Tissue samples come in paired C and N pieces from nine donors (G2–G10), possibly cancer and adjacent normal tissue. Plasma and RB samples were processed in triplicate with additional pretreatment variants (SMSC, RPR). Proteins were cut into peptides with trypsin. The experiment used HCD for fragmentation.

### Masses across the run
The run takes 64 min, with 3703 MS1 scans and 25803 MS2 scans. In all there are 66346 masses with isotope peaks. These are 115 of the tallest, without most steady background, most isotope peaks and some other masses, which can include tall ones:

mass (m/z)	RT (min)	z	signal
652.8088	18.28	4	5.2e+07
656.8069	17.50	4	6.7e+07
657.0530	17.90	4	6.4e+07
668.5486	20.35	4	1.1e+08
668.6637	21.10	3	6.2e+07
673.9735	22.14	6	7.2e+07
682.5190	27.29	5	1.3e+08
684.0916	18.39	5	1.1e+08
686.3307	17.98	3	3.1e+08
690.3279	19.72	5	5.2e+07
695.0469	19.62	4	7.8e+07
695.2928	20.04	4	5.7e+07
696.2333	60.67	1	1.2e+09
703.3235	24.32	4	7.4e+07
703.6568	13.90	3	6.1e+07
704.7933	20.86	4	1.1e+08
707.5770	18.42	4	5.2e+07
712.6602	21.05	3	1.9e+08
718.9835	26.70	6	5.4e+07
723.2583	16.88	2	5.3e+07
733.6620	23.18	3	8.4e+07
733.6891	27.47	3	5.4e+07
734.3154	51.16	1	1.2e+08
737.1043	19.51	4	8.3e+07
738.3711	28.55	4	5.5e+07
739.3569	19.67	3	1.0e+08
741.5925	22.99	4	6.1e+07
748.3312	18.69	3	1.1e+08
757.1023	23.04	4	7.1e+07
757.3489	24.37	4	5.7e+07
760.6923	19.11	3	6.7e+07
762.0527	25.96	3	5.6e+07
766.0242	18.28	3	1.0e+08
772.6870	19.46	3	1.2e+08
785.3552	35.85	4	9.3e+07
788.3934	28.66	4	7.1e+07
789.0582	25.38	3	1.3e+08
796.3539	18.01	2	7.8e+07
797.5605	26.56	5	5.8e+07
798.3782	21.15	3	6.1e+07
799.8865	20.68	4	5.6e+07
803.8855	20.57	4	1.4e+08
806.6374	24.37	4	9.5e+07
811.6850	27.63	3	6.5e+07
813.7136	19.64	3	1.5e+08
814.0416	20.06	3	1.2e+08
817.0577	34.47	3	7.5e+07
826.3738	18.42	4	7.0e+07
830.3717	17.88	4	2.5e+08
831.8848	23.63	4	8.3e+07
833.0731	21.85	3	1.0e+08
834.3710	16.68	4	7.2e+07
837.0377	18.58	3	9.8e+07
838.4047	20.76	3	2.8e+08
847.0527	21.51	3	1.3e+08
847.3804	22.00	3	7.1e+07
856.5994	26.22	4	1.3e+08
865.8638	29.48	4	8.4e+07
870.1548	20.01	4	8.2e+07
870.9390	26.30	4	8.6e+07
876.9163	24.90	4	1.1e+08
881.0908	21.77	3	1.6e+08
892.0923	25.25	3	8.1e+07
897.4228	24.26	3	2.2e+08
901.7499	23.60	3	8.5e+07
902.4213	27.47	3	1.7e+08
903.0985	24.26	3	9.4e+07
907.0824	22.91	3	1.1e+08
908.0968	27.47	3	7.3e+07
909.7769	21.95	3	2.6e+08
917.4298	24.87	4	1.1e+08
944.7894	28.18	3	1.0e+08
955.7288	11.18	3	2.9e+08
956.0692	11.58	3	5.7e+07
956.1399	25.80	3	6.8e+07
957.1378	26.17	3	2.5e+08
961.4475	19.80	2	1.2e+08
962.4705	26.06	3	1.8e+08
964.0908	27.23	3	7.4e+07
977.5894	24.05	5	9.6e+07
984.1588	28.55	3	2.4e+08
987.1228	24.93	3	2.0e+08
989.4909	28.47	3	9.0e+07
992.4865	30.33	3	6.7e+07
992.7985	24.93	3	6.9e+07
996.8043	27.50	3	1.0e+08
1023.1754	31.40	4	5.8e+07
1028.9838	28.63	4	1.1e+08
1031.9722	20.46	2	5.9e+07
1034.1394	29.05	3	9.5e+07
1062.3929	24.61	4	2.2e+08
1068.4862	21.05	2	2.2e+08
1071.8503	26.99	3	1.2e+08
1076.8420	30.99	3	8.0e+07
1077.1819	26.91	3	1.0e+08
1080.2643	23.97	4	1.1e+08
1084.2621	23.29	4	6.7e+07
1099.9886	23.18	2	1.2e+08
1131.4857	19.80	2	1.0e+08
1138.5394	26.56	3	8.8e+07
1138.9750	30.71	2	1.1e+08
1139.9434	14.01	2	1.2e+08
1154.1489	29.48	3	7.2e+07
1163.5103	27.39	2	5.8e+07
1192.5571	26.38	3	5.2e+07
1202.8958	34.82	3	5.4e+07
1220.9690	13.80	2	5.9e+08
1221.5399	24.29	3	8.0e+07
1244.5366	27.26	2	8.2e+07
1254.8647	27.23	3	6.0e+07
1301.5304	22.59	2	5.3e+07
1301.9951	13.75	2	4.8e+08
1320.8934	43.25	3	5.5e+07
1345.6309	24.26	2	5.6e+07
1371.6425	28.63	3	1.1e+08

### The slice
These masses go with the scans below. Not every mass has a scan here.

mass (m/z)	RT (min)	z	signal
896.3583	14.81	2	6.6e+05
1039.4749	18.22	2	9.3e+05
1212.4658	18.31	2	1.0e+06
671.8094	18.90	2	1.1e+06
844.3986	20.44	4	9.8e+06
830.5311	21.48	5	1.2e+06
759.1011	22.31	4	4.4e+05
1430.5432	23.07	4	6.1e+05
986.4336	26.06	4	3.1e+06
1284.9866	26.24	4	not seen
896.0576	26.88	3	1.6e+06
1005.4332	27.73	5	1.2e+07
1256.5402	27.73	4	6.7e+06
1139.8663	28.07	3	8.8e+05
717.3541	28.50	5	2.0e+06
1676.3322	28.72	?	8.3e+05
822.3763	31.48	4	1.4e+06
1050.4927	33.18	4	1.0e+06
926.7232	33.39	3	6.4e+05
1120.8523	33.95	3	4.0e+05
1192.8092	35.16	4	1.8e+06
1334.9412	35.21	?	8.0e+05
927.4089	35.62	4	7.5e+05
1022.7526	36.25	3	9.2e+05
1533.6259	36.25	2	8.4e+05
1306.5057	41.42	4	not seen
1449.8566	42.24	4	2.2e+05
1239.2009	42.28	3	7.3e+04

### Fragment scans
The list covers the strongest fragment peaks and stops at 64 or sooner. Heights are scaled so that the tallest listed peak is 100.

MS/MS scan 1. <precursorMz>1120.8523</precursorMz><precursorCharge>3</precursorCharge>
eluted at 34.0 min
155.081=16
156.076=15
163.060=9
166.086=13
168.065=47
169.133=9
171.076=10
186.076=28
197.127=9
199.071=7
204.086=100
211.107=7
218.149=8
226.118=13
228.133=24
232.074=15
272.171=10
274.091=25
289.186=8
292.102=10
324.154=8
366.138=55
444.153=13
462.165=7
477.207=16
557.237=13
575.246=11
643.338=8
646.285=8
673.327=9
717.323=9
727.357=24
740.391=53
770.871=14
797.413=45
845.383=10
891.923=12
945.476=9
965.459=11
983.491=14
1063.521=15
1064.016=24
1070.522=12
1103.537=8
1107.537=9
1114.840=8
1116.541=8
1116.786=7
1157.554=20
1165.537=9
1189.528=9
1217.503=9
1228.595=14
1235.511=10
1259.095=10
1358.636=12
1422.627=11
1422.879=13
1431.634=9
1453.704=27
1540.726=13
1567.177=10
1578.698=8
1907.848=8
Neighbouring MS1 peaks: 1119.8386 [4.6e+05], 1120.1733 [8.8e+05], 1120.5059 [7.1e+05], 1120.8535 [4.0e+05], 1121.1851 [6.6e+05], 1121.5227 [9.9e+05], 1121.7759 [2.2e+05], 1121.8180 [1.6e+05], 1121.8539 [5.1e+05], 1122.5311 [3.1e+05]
Peak assignments:
- y_2, 218.149
- y_3, 289.186
- y_6, 643.338
- y_7, 740.391
- y_8, 797.413
- y_9, 983.491
- y_10, 1070.522
- y_11, 1157.554
- y_12, 1228.595
- y_15, 1453.704
- y_15^2, 727.357
- y_16, 1540.726
- y_16^2, 770.871
- y_19^2, 891.923
- y_20^2, 965.459
- y_22^2, 1063.521
- b_2, 232.074
- b_4, 462.165
- b_5, 575.246
- b_6, 646.285
- b_7, 717.323
- b_8, 845.383
- b_12, 1235.511
- b_14, 1431.634
- b_15, 1578.698
- b_19, 1907.848
- b_4-H2O, 444.153
- b_5-H2O, 557.237
- b_12-H2O, 1217.503
- precursor-H2O^3, 1114.840
- int(PG), 155.081
- int(PV-CO), 169.133
- int(PV), 197.127
- int(PGA), 226.118
- int(PPE), 324.154
- y_22^2 iso1, 1064.016
Putative peptide: AC[Carbamidomethyl]ETIAAQDTSSPVFGGQSPGAASSWGPPEQAAK
Match probability: 99%
Close rivals: -

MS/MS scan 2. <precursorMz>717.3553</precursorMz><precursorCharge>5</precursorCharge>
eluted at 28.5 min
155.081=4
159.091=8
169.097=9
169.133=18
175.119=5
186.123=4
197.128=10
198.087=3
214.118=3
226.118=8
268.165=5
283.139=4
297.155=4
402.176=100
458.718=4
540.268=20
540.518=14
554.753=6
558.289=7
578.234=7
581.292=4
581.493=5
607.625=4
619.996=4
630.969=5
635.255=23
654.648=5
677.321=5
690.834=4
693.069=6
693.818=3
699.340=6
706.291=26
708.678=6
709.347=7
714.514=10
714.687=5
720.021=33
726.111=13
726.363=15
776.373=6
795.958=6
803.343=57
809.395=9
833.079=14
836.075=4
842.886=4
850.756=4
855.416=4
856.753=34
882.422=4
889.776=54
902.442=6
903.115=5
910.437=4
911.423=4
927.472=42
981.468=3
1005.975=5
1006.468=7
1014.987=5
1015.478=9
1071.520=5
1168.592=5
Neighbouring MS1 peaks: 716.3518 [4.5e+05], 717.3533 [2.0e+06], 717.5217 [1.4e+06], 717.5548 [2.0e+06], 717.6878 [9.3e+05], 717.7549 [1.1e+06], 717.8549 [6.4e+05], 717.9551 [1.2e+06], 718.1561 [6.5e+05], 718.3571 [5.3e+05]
Peak assignments:
- y_1, 175.119
- y_5, 578.234
- y_6, 635.255
- y_7, 706.291
- y_8, 803.343
- y_8^2, 402.176
- y_9^2, 458.718
- b_10, 911.423
- b_15^2, 677.321
- b_24^3, 776.373
- b_25^3, 809.395
- b_26^3, 833.079
- b_27^3, 856.753
- b_28^3, 889.776
- b_29^3, 927.472
- b_12-H2O^2, 554.753
- int(PG), 155.081
- int(PA), 169.097
- int(PQ), 226.118
- int(PAGG), 283.139
- int(PQA), 297.155
Putative peptide: GADHTASASLQSVAGTEPGRHPQAVAAVLPAGGC[Carbamidomethyl]GER
Match probability: 90%
Close rivals: -

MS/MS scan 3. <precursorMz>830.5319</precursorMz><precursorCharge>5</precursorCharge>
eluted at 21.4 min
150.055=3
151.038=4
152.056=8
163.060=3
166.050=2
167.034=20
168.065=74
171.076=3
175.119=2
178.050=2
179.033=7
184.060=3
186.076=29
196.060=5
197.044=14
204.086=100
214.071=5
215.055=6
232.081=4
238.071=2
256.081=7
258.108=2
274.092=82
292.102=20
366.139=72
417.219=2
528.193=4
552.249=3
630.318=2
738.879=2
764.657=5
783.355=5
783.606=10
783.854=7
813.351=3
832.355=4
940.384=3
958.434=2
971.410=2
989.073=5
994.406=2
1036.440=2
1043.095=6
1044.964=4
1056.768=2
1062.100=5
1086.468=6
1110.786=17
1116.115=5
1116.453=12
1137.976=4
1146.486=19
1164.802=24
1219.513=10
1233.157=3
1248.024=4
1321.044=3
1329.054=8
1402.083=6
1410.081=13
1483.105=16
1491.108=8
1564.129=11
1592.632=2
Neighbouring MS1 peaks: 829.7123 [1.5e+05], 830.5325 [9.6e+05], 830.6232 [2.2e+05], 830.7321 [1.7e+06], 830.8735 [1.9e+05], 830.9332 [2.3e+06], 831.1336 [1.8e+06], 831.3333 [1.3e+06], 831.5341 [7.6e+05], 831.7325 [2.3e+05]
Peak assignments: none made
Putative peptide: no reliable match

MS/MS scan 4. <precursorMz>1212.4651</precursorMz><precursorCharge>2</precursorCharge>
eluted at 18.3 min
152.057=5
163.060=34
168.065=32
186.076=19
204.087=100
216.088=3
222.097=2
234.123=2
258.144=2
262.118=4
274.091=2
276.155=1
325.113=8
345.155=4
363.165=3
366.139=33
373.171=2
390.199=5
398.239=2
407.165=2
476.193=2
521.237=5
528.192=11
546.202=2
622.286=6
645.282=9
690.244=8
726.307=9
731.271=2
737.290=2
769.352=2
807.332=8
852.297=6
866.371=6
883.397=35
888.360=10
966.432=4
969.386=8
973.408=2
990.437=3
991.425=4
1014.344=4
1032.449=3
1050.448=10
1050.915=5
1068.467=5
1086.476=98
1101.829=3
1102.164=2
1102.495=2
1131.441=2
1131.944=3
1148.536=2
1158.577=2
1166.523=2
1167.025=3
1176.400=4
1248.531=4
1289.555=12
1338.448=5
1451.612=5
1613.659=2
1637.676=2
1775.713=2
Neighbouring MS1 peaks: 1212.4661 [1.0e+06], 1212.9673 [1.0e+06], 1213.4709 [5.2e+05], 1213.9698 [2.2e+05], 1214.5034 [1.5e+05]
Peak assignments:
- y_2, 276.155
- y_3, 390.199
- y_4, 521.237
- y_5, 622.286
- y_6, 769.352
- b_2, 262.118
- b_3, 363.165
- b_6, 737.290
- y_2-H2O, 258.144
- y_3-NH3, 373.171
- b_3-H2O, 345.155
- b_4-H2O, 476.193
- a_2, 234.123
- ox HexNAc-2H2O, 168.065
- ox HexNAc-H2O, 186.076
- ox HexNAc, 204.087
- ox HexHexNAc, 366.139
- ox Hex2HexNAc, 528.192
- Y2^2, 645.282
- Y3^2, 726.307
- Y4^2, 807.332
- Y0, 883.397
- Y5^2, 888.360
- Y1, 1086.476
- Y2, 1289.555
- Y3, 1451.612
- Y4, 1613.659
- Y5, 1775.713
Putative peptide: NFTMNEK, glycosylated (about 1541 Da of glycan, composition uncertain)
Match probability: 90%
Close rivals: -

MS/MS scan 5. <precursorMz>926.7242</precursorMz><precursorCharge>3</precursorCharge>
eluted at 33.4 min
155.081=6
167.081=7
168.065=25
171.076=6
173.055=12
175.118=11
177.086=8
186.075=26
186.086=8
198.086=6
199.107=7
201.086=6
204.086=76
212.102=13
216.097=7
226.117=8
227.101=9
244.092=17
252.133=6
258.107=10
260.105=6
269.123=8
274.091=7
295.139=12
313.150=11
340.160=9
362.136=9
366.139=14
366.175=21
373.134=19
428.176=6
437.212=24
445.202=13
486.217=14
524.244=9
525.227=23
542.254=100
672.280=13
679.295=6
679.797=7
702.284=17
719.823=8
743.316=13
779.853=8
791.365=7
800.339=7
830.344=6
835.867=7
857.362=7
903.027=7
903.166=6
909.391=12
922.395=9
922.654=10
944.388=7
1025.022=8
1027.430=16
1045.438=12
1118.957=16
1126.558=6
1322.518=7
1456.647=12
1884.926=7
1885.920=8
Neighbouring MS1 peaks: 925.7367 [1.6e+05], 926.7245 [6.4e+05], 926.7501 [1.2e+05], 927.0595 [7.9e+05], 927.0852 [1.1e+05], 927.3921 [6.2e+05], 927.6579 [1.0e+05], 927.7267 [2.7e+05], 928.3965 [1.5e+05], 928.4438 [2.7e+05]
Peak assignments:
- y_2, 177.086
- y_5, 445.202
- y_6, 542.254
- y_7, 702.284
- y_8, 830.344
- y_12, 1322.518
- b_2, 173.055
- b_3, 244.092
- b_4, 373.134
- b_5, 486.217
- b_7, 672.280
- b_8, 743.316
- b_9, 800.339
- b_10, 857.362
- b_11, 944.388
- b_12, 1045.438
- b_16, 1456.647
- y_5-NH3, 428.176
- y_6-H2O, 524.244
- b_6-H2O, 525.227
- b_12-H2O, 1027.430
- a_3, 216.097
- int(PG), 155.081
- int(NA), 186.086
- int(TP), 199.107
- int(AE), 201.086
- int(PN), 212.102
- int(PPG), 252.133
- int(GAE), 258.107
- int(MQ), 260.105
- int(PGN), 269.123
- int(TPN-H2O), 295.139
- int(TPN), 313.150
- int(PGNA), 340.160
- int(TME), 362.136
- int(PPGN), 366.175
- int(PPGNA), 437.212
Putative peptide: DGAELGEAGGSTPNTVTMEMQC[Carbamidomethyl]PPGNAS
Match probability: 99%
Close rivals: -

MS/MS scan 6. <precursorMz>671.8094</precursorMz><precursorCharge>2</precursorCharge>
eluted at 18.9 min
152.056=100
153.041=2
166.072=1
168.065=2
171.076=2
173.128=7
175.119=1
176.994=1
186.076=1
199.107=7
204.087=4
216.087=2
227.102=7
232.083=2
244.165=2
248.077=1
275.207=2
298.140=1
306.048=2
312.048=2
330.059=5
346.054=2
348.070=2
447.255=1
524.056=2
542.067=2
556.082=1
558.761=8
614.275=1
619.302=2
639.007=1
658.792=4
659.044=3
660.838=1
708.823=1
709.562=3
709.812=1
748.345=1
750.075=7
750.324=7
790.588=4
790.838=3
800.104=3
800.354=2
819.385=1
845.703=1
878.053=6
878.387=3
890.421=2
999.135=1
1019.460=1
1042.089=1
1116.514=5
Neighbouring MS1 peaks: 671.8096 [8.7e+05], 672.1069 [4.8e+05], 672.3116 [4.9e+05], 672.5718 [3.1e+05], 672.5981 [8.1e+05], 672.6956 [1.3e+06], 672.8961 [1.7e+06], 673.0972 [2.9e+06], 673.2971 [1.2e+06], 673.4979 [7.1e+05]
Peak assignments:
- y_2, 275.207
- y_4, 447.255
- y_6, 619.302
- y_7, 748.345
- y_8, 819.385
- y_9, 890.421
- y_10, 1019.460
- y_11, 1116.514
- y_11^2, 558.761
- b_2, 227.102
- y_12-H2O^2, 614.275
- a_2, 199.107
Putative peptide: PEPEAAEGDGDKK
Match probability: 99%
Close rivals: -

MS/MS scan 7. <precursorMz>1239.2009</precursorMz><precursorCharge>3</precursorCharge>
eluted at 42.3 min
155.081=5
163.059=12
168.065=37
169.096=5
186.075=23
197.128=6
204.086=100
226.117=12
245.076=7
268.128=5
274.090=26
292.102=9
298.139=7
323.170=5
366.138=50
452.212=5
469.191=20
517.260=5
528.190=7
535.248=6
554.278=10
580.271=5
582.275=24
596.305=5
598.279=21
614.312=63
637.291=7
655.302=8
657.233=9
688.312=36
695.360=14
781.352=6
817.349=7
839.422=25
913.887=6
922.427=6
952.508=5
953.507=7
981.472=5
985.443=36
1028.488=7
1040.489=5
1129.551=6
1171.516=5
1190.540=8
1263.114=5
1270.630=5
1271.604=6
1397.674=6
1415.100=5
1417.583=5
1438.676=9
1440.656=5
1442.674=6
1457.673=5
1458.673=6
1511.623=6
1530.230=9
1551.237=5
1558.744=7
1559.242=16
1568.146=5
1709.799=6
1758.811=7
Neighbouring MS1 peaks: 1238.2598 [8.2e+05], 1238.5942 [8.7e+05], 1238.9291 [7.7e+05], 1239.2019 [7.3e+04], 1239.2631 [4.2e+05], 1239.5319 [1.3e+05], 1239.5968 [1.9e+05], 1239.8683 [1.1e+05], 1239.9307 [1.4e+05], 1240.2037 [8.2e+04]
Peak assignments:
- y_6, 688.312
- y_7, 817.349
- y_9, 985.443
- y_11, 1171.516
- b_4, 469.191
- b_5, 582.275
- b_6, 695.360
- b_9-H2O, 1028.488
- a_2, 197.128
- a_5, 554.278
Putative peptide: [Gln->pyro-Glu]-QLEDILSTYC[Carbamidomethyl]VDNNQGGPGEDGAQGEPAEPEDAEK
Match probability: 60%
Close rivals: -

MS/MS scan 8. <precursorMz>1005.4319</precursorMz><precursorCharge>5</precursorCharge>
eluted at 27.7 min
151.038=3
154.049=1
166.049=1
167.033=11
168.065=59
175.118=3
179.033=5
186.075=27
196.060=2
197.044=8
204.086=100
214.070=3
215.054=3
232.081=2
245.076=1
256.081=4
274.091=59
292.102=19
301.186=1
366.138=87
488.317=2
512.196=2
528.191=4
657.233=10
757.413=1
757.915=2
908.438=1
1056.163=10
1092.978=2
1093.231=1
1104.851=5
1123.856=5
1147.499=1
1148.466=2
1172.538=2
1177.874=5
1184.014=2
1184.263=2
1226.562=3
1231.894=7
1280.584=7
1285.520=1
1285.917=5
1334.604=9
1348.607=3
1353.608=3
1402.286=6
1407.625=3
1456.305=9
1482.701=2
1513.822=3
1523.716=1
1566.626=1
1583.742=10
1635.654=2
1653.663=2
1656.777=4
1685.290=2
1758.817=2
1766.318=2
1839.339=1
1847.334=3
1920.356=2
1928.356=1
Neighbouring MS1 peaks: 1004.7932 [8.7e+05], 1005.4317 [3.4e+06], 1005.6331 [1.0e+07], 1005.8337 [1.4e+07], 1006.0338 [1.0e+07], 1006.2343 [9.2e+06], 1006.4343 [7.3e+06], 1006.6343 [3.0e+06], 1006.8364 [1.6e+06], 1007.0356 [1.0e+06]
Peak assignments:
- y_1, 175.118
- y_4, 488.317
- b_2, 245.076
- b_10, 1148.466
- b_11, 1285.520
- b_14, 1566.626
- b_15, 1653.663
- b_15-H2O, 1635.654
- ox HexNAc-2H2O, 168.065
- ox HexNAc-H2O, 186.075
- ox HexNAc, 204.086
- ox NeuAc-H2O, 274.091
- ox NeuAc, 292.102
- ox HexHexNAc, 366.138
- ox HexHexNAcFuc, 512.196
- ox Hex2HexNAc, 528.191
- ox HexHexNAcNeuAc, 657.233
- Y1^3, 1056.163
- Y1+Fuc^3, 1104.851
- Y2^3, 1123.856
- Y2+Fuc^3, 1172.538
- Y3^3, 1177.874
- Y4^3, 1231.894
- Y5^3, 1285.917
- Y1^2, 1583.742
- Y1+Fuc^2, 1656.777
- Y2^2, 1685.290
- Y3^2, 1766.318
- Y4^2, 1847.334
- Y5^2, 1928.356
Putative peptide: DEGTYTC[Carbamidomethyl]ALHHSGHSPPISSQN[Glycan:HexNAc4Hex5Fuc1NeuAc1]VTVLR
Match probability: 90%
Close rivals: -

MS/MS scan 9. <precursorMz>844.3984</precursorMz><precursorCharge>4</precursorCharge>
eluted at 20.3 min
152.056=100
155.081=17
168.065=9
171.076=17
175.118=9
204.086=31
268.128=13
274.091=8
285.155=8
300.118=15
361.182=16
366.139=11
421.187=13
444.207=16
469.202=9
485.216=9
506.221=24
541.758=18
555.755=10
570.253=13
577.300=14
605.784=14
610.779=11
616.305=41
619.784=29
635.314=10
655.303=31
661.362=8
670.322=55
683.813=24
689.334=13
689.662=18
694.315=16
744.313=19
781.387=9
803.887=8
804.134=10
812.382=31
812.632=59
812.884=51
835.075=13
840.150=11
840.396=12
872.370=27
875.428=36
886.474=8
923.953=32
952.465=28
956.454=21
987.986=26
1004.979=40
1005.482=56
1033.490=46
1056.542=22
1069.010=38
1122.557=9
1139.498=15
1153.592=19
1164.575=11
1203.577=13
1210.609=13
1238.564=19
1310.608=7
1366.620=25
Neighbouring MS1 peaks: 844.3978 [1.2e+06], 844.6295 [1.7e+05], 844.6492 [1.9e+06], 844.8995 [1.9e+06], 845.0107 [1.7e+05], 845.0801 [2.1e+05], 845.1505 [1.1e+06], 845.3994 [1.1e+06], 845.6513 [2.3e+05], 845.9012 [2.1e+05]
Peak assignments: none made
Putative peptide: no peptide assigned

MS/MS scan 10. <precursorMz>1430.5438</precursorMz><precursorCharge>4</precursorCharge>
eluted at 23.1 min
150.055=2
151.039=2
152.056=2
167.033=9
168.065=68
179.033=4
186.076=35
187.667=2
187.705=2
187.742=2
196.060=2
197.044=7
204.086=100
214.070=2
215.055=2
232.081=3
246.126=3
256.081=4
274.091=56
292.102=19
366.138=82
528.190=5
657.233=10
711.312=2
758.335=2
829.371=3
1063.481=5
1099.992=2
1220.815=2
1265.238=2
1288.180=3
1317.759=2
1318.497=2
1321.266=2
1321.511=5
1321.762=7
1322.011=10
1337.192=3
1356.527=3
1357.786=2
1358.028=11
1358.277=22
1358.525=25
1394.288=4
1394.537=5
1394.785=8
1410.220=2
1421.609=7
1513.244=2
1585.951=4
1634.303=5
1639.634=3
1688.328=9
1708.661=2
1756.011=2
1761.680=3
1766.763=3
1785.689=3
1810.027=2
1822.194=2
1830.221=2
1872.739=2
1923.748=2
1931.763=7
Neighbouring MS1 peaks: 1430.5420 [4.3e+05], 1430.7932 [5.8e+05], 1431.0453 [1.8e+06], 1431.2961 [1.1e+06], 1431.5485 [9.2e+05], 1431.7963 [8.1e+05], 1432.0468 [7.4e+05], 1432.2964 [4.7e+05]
Peak assignments: none made
Putative peptide: none found

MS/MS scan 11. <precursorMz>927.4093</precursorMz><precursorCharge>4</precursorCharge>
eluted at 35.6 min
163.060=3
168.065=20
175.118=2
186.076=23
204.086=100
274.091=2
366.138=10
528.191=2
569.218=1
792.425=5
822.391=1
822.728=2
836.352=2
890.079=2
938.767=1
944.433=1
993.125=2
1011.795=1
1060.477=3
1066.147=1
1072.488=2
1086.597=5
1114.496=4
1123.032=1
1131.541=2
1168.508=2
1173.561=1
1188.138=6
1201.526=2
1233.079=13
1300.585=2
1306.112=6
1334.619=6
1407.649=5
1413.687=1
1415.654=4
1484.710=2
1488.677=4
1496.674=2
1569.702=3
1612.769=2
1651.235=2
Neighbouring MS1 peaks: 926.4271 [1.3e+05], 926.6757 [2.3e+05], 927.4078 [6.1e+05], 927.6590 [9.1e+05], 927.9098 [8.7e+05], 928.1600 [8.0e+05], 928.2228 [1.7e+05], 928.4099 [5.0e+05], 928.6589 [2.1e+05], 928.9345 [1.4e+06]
Peak assignments:
- y_1, 175.118
- y_6, 836.352
- y_8, 1072.488
- y_9, 1201.526
- y_10, 1300.585
- y_11, 1413.687
- y_12, 1484.710
- y_13, 1612.769
- b_11-NH3, 1173.561
- ox HexNAc-2H2O, 168.065
- ox HexNAc-H2O, 186.076
- ox HexNAc, 204.086
- ox HexHexNAc, 366.138
- ox Hex2HexNAc, 528.191
- Y1^3, 822.391
- Y2^3, 890.079
- Y2+Fuc^3, 938.767
- Y0^2, 1131.541
- Y1^2, 1233.079
- Y1+Fuc^2, 1306.112
- Y2^2, 1334.619
- Y2+Fuc^2, 1407.649
- Y3^2, 1415.654
- Y4^2, 1496.674
- Y1^3 iso1, 822.728
Putative peptide: TN[Glycan:HexNAc4Hex3Fuc1]STFVQALVEHVKEEC[Carbamidomethyl]DR
Match probability: 90%
Close rivals: -

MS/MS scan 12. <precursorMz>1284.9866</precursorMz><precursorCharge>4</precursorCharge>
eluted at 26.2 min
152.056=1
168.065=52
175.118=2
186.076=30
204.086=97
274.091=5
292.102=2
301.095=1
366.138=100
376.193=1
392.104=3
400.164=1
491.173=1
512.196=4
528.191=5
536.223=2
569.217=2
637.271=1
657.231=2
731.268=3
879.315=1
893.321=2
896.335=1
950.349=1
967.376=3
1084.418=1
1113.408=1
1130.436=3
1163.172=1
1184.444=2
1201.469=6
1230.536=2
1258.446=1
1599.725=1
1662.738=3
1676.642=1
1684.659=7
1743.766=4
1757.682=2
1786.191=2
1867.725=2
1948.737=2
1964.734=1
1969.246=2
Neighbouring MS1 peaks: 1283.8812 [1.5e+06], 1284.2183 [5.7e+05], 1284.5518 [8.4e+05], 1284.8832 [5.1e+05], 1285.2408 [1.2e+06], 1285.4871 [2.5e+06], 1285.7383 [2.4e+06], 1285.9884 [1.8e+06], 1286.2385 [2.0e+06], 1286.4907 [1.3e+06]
Peak assignments:
- y_1, 175.118
- y_4, 376.193
- y_5, 536.223
- y_6, 637.271
- y_18, 1964.734
- b_3, 392.104
- b_4, 491.173
- b_8, 896.335
- b_9, 967.376
- b_10, 1130.436
- b_11, 1201.469
- b_8-NH3, 879.315
- b_9-NH3, 950.349
- b_10-NH3, 1113.408
- b_11-NH3, 1184.444
- ox HexNAc-2H2O, 168.065
- ox HexNAc-H2O, 186.076
- ox HexNAc, 204.086
- ox HexHexNAc, 366.138
- ox HexHexNAcFuc, 512.196
- ox Hex2HexNAc, 528.191
- Y1^2, 1684.659
- Y1+Fuc^2, 1757.682
- Y2^2, 1786.191
Putative peptide: C[Carbamidomethyl]AC[Carbamidomethyl]VYNGAAYAPGATYSTDC[Carbamidomethyl]TNC[Carbamidomethyl]TC[Carbamidomethyl]SGGR, glycosylated (about 1972 Da of glycan, composition uncertain)
Match probability: 90%
Close rivals: -

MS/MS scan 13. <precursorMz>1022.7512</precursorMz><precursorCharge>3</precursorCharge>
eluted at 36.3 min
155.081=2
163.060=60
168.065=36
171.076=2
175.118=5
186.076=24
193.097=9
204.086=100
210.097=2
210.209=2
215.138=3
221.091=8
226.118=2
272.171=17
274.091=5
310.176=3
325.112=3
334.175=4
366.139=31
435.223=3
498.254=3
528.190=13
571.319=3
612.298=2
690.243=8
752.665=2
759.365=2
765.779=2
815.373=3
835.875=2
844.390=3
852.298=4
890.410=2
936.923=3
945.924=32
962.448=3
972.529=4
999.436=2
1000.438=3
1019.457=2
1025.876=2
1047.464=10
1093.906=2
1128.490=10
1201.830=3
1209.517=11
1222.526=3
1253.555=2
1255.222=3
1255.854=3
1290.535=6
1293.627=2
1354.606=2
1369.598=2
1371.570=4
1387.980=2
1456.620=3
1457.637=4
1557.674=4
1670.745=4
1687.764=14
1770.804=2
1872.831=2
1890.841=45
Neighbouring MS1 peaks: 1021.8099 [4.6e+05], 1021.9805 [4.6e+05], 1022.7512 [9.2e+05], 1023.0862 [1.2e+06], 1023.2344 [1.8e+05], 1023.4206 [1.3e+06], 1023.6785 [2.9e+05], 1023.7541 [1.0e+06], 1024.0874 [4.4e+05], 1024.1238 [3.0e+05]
Peak assignments:
- y_2, 310.176
- y_4, 498.254
- y_5, 612.298
- y_6, 759.365
- y_7, 890.410
- y_8, 1019.457
- y_10, 1253.555
- y_11, 1354.606
- b_2, 221.091
- b_3, 334.175
- b_4, 435.223
- a_2, 193.097
- ox HexNAc-2H2O, 168.065
- ox HexNAc-H2O, 186.076
- ox HexNAc, 204.086
- ox HexHexNAc, 366.139
- ox Hex2HexNAc, 528.190
- Y3^3, 752.665
- Y0^2, 844.390
- Y1^2, 945.924
- Y2^2, 1047.464
- Y3^2, 1128.490
- Y4^2, 1209.517
- Y5^2, 1290.535
- Y0, 1687.764
- Y1, 1890.841
- int(LT), 215.138
Putative peptide: GYLTSFEMFNSTYK plus an N-glycan near 1378 Da; its composition is open
Match probability: 90%
Close rivals: -

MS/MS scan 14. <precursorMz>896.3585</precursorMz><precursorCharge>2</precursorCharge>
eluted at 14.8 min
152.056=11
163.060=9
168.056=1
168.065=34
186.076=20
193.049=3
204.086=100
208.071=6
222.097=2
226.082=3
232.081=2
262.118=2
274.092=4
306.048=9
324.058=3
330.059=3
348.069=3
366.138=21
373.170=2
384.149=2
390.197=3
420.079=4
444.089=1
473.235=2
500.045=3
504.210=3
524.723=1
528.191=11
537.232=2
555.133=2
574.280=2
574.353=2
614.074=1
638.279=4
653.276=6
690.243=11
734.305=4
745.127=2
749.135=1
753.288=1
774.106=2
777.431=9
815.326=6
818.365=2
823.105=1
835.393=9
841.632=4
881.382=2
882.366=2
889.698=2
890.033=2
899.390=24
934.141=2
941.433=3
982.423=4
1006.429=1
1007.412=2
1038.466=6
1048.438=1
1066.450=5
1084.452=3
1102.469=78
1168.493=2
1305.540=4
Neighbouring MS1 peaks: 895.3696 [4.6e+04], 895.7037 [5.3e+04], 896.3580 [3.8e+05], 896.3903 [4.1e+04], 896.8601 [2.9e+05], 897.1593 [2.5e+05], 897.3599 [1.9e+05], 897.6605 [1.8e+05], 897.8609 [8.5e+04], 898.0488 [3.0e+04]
Peak assignments:
- y_3, 390.197
- y_4, 537.232
- y_5, 638.279
- b_2, 262.118
- b_6, 753.288
- y_3-NH3, 373.170
- y_4-CH4SO, 473.235
- y_5-CH4SO, 574.280
- ox HexNAc-2H2O, 168.065
- ox HexNAc-H2O, 186.076
- ox HexNAc, 204.086
- ox HexHexNAc, 366.138
- ox Hex2HexNAc, 528.191
- Y2^2, 653.276
- Y3^2, 734.305
- Y4^2, 815.326
- Y0, 899.390
- Y1, 1102.469
- Y2, 1305.540
Putative peptide: NFTM[Oxidation]NEK, glycosylated (about 892 Da of glycan, composition uncertain)
Match probability: 90%
Close rivals: -

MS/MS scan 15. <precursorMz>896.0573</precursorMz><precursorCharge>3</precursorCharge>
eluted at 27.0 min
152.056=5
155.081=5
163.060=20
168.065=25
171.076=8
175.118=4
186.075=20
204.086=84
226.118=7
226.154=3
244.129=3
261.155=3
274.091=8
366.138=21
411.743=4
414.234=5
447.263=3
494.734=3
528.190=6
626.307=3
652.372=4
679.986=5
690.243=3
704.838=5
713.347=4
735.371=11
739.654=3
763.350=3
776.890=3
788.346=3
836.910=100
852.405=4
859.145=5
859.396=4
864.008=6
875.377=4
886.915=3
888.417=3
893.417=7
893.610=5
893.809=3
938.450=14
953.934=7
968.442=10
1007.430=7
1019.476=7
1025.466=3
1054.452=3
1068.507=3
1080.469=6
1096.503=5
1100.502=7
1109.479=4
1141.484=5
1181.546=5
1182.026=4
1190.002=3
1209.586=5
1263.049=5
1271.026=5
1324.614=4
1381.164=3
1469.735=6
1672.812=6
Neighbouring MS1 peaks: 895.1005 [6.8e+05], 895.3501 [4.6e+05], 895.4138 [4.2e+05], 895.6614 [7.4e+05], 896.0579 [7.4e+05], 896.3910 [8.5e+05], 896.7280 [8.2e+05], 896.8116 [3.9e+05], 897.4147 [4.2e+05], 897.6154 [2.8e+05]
Peak assignments:
- y_2, 261.155
- b_8, 968.442
- b_9, 1025.466
- b_10, 1096.503
- b_11, 1209.586
- y_2-NH3, 244.129
- a_10, 1068.507
- ox HexNAc-2H2O, 168.065
- ox HexNAc-H2O, 186.075
- ox HexNAc, 204.086
- ox HexHexNAc, 366.138
- ox Hex2HexNAc, 528.190
- Y3^3, 679.986
- Y0^2, 735.371
- Y1^2, 836.910
- Y2^2, 938.450
- Y3^2, 1019.476
- Y4^2, 1100.502
- Y0, 1469.735
- Y1, 1672.812
Putative peptide: GRDIYTFDGALNK with an N-glycan of about 1216 Da, composition not settled
Match probability: 90%
Close rivals: -

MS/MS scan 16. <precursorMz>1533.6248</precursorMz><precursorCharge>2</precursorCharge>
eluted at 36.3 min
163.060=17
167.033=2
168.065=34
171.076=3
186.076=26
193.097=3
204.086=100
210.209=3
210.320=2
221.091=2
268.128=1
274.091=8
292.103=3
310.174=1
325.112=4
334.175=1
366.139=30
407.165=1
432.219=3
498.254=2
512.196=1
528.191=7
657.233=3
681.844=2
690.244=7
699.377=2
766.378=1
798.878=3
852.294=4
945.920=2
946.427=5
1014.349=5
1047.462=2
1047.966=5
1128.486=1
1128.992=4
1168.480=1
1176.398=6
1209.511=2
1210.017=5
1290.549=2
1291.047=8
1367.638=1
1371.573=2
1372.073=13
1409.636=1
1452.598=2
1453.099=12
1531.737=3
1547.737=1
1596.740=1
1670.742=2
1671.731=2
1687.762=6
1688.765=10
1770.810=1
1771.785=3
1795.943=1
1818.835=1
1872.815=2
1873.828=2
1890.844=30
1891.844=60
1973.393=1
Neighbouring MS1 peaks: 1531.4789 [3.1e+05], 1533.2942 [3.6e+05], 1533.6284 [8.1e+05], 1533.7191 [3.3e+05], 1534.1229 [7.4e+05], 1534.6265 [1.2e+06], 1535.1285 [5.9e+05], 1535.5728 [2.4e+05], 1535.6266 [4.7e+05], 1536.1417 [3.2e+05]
Peak assignments:
- y_2, 310.174
- y_4, 498.254
- b_2, 221.091
- b_3, 334.175
- a_2, 193.097
- ox HexNAc-2H2O, 168.065
- ox HexNAc-H2O, 186.076
- ox HexNAc, 204.086
- ox HexHexNAc, 366.139
- ox Hex2HexNAc, 528.191
- Y1^2, 945.920
- Y2^2, 1047.462
- Y3^2, 1128.486
- Y4^2, 1209.511
- Y5^2, 1290.549
- Y0, 1687.762
- Y1, 1890.844
- Y4^2 iso1, 1210.017
- Y0 iso1, 1688.765
- Y1 iso1, 1891.844
Putative peptide: GYLTSFEMFNSTYK carrying about 1378 Da of N-glycan of unsettled composition
Match probability: 90%
Close rivals: -

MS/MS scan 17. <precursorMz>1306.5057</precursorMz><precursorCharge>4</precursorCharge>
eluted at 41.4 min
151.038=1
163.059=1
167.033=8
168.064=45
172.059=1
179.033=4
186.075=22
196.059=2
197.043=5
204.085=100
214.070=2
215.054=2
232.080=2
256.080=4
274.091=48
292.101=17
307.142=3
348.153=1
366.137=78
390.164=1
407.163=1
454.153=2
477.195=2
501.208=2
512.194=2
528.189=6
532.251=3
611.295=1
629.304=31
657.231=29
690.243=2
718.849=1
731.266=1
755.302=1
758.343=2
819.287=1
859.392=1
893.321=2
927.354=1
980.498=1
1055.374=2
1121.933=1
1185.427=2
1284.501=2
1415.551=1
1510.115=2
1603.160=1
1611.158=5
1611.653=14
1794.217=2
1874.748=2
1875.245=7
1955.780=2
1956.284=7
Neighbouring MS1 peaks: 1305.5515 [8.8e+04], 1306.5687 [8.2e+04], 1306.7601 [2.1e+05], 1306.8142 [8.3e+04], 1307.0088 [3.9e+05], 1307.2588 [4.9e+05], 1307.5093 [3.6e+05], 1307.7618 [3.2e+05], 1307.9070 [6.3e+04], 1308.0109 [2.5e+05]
Peak assignments:
- y_2, 307.142
- y_4, 532.251
- y_5, 629.304
- y_6, 758.343
- y_7, 859.392
- b_3, 348.153
- b_4, 477.195
- b_6, 755.302
- b_8, 927.354
- b_10, 1185.427
- b_11, 1284.501
- b_12, 1415.551
- ox HexNAc-2H2O, 168.064
- ox HexNAc-H2O, 186.075
- ox HexNAc, 204.085
- ox NeuAc-H2O, 274.091
- ox NeuAc, 292.101
- ox HexHexNAc, 366.137
- ox Hex2HexNAc, 528.189
- ox HexHexNAcNeuAc, 657.231
- Y1^2, 1611.158
- Y4^2, 1874.748
- int(PYE), 390.164
- Y1^2 iso1, 1611.653
- Y4^2 iso1, 1875.245
Putative peptide: SPYEMFGDEEVMC[Carbamidomethyl]LNGNWTEPPQC[Carbamidomethyl]K with an N-glycan of about 2205 Da, composition not settled
Match probability: 90%
Close rivals: -

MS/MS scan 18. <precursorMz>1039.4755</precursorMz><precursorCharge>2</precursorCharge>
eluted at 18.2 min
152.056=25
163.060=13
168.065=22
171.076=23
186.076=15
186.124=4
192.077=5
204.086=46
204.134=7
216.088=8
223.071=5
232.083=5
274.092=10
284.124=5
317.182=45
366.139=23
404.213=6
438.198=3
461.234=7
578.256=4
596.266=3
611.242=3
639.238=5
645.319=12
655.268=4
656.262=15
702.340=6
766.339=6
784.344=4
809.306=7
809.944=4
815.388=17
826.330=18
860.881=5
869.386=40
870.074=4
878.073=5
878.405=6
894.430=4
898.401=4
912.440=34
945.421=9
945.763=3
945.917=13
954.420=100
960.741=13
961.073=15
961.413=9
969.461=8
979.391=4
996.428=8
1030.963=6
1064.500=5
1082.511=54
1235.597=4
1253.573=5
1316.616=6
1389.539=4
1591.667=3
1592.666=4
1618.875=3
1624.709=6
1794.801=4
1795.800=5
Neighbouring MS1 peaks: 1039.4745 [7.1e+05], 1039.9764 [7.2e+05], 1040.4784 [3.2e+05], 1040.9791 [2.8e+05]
Peak assignments: none made
Putative peptide: unassigned

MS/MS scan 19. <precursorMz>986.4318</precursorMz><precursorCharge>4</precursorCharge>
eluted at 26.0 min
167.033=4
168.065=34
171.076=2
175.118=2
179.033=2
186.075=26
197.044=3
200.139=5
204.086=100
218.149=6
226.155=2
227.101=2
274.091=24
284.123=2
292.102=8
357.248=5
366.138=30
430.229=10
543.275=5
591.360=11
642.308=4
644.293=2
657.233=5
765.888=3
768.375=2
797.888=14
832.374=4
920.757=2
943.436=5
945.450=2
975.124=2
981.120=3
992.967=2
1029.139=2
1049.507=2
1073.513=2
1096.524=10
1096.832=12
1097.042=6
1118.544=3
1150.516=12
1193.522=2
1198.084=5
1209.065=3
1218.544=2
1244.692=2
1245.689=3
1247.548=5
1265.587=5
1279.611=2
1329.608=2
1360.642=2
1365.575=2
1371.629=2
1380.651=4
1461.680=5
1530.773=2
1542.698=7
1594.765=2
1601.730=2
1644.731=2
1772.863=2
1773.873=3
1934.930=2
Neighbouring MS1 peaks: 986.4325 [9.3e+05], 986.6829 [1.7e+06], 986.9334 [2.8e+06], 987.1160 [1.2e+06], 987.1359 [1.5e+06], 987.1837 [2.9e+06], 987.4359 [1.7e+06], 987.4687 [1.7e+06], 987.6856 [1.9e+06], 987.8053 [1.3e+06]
Peak assignments: none made
Putative peptide: none found

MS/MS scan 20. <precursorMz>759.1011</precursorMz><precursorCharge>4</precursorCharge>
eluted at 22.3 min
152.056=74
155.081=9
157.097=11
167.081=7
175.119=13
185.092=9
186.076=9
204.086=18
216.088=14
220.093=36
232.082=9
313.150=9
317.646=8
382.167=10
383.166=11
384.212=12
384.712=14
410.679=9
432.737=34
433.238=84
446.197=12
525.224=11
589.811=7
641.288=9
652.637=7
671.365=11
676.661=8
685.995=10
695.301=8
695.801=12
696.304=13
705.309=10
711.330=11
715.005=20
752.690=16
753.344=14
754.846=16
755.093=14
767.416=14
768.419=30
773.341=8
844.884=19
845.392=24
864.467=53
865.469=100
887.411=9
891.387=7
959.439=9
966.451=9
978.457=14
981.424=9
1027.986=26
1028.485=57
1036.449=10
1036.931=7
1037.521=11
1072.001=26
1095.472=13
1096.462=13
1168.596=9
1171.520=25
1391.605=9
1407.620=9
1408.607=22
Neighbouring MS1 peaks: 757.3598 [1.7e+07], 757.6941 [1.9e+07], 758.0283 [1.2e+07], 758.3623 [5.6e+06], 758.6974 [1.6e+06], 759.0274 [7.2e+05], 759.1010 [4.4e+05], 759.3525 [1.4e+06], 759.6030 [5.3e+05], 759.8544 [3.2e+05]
Peak assignments:
- y_1, 175.119
- y_7, 773.341
- y_9, 959.439
- y_11, 1171.520
- y_14^2, 754.846
- y_20^2, 1072.001
- y_20^3, 715.005
- b_5, 525.224
- b_7^2, 382.167
- b_8^2, 410.679
- b_9, 891.387
- b_9^2, 446.197
Putative peptide: HGAVC[Carbamidomethyl]HTGAPDATLHTVHPDSVSSSYSSR
Match probability: 90%
Close rivals: -

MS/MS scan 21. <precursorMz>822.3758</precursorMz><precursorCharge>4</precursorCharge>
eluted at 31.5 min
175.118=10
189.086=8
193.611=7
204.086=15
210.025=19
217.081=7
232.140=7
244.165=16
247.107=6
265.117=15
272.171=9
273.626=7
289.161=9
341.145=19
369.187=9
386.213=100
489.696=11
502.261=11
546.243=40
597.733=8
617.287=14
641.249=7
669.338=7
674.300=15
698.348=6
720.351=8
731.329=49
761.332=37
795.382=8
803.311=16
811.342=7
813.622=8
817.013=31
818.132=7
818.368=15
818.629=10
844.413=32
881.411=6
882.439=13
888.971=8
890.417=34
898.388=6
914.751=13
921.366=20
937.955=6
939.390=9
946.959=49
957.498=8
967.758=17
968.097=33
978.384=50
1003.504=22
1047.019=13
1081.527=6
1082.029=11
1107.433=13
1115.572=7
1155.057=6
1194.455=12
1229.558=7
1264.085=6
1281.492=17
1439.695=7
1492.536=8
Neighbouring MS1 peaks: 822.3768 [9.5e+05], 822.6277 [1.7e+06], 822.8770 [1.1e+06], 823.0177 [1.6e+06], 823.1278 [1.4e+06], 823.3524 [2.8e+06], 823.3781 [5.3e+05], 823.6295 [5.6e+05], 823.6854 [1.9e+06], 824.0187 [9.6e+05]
Peak assignments:
- y_1, 175.118
- y_2, 232.140
- y_3, 289.161
- y_4, 386.213
- y_4^2, 193.611
- y_5, 546.243
- y_5^2, 273.626
- y_6, 674.300
- y_7, 761.332
- y_8, 921.366
- y_9, 978.384
- y_9^2, 489.696
- y_10, 1107.433
- y_11, 1194.455
- y_11^2, 597.733
- y_12, 1281.492
- y_12^2, 641.249
- b_8, 898.388
- b_11, 1229.558
- b_13, 1439.695
- b_13^2, 720.351
- b_17^2, 890.417
- b_18^2, 946.959
- b_19^2, 1003.504
- b_19^3, 669.338
- b_20^2, 1047.019
- b_20^3, 698.348
- b_22^2, 1155.057
- b_27^3, 967.758
- y_4-NH3, 369.187
- b_15-H2O^2, 795.382
- b_17-H2O^2, 881.411
- b_18-H2O^2, 937.955
- b_21-H2O^2, 1081.527
- b_21-NH3^2, 1082.029
- a_2, 265.117
- int(SE-CO), 189.086
- int(SE), 217.081
- int(PAGD), 341.145
- b_27^3 iso1, 968.097
Putative peptide: EYADSFGKPPHPIPAGDILSSEGC[Carbamidomethyl]SQC[Carbamidomethyl]PGGR
Match probability: 99%
Close rivals: -

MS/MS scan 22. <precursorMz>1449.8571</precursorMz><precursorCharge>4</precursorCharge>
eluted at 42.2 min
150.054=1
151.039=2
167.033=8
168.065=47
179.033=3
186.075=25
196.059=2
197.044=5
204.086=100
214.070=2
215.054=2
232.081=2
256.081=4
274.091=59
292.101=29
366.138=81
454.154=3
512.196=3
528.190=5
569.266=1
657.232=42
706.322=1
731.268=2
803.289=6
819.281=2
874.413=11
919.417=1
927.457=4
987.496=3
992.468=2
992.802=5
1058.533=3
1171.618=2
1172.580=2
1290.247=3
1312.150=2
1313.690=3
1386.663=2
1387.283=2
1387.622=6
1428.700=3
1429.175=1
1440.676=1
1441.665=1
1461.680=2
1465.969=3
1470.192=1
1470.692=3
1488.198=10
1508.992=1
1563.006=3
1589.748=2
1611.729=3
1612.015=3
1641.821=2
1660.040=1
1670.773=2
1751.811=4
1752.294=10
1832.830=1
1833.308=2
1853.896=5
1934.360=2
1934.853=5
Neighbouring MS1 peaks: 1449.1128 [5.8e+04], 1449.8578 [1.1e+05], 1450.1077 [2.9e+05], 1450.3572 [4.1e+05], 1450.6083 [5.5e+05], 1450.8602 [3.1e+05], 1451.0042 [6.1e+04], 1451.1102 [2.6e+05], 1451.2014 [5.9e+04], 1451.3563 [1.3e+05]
Peak assignments:
- y_5, 569.266
- y_6, 706.322
- y_8, 874.413
- y_9, 987.496
- y_10, 1058.533
- y_11, 1171.618
- y_13, 1313.690
- y_16, 1641.821
- y_18, 1853.896
- y_18^2, 927.457
- b_9, 919.417
- ox HexNAc-2H2O, 168.065
- ox HexNAc-H2O, 186.075
- ox HexNAc, 204.086
- ox NeuAc-H2O, 274.091
- ox NeuAc, 292.101
- ox HexHexNAc, 366.138
- ox HexHexNAcFuc, 512.196
- ox Hex2HexNAc, 528.190
- ox HexHexNAcNeuAc, 657.232
- Y1^3, 992.468
- Y0^2, 1386.663
- Y1^2, 1488.198
- Y2^2, 1589.748
- Y3^2, 1670.773
- Y5^2, 1832.830
- Y1^3 iso1, 992.802
Putative peptide: NISDGFDGIPDNVDAALALPAHSYSGR, glycosylated (about 3024 Da of glycan, composition uncertain)
Match probability: 90%
Close rivals: -

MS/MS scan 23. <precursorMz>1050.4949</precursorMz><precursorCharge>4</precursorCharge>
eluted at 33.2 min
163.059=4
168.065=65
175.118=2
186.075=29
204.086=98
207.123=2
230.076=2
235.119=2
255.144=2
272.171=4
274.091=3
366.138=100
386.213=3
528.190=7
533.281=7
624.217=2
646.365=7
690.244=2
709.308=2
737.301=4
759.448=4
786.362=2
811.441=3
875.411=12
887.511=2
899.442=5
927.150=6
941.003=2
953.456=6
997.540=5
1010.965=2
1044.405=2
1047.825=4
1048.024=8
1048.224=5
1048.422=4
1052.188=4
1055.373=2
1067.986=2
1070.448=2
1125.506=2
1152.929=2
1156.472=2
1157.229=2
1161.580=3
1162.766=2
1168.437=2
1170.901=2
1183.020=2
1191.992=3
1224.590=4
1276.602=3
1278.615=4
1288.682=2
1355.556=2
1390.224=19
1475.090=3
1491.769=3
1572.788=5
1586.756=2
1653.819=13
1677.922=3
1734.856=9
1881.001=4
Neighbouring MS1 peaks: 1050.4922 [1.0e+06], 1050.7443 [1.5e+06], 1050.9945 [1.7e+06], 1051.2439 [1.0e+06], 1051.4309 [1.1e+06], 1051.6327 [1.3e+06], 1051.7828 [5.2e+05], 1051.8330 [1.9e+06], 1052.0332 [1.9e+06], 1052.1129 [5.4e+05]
Peak assignments: none made
Putative peptide: no reliable match

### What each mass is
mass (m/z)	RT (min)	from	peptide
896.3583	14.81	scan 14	NFTM[Oxidation]NEK with an N-glycan of about 892 Da, composition not settled
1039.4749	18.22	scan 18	unassigned
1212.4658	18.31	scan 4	NFTMNEK carrying about 1541 Da of N-glycan of unsettled composition
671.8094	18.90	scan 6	PEPEAAEGDGDKK
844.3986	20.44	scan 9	unassigned
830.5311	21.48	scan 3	unassigned
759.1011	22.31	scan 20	HGAVC[Carbamidomethyl]HTGAPDATLHTVHPDSVSSSYSSR
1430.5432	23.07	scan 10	unassigned
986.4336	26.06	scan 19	unassigned
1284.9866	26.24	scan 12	C[Carbamidomethyl]AC[Carbamidomethyl]VYNGAAYAPGATYSTDC[Carbamidomethyl]TNC[Carbamidomethyl]TC[Carbamidomethyl]SGGR with an N-glycan of about 1972 Da, composition not settled
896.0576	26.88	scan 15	GRDIYTFDGALNK carrying about 1216 Da of N-glycan of unsettled composition
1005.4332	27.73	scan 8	DEGTYTC[Carbamidomethyl]ALHHSGHSPPISSQN[Glycan:HexNAc4Hex5Fuc1NeuAc1]VTVLR
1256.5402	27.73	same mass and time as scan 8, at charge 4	DEGTYTC[Carbamidomethyl]ALHHSGHSPPISSQN[Glycan:HexNAc4Hex5Fuc1NeuAc1]VTVLR
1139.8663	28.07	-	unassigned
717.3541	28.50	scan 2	GADHTASASLQSVAGTEPGRHPQAVAAVLPAGGC[Carbamidomethyl]GER
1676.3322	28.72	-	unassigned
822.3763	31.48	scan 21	EYADSFGKPPHPIPAGDILSSEGC[Carbamidomethyl]SQC[Carbamidomethyl]PGGR
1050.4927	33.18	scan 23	unassigned
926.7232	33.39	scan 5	DGAELGEAGGSTPNTVTMEMQC[Carbamidomethyl]PPGNAS
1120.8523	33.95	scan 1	AC[Carbamidomethyl]ETIAAQDTSSPVFGGQSPGAASSWGPPEQAAK
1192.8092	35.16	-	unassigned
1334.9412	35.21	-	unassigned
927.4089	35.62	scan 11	TN[Glycan:HexNAc4Hex3Fuc1]STFVQALVEHVKEEC[Carbamidomethyl]DR
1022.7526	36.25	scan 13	GYLTSFEMFNSTYK plus an N-glycan near 1378 Da; its composition is open
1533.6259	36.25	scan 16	GYLTSFEMFNSTYK with an N-glycan of about 1378 Da, composition not settled
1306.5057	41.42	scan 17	SPYEMFGDEEVMC[Carbamidomethyl]LNGNWTEPPQC[Carbamidomethyl]K with an N-glycan of about 2205 Da, composition not settled
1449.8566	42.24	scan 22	NISDGFDGIPDNVDAALALPAHSYSGR, glycosylated (about 3024 Da of glycan, composition uncertain)
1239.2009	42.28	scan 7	[Gln->pyro-Glu]-QLEDILSTYC[Carbamidomethyl]VDNNQGGPGEDGAQGEPAEPEDAEK (uncertain)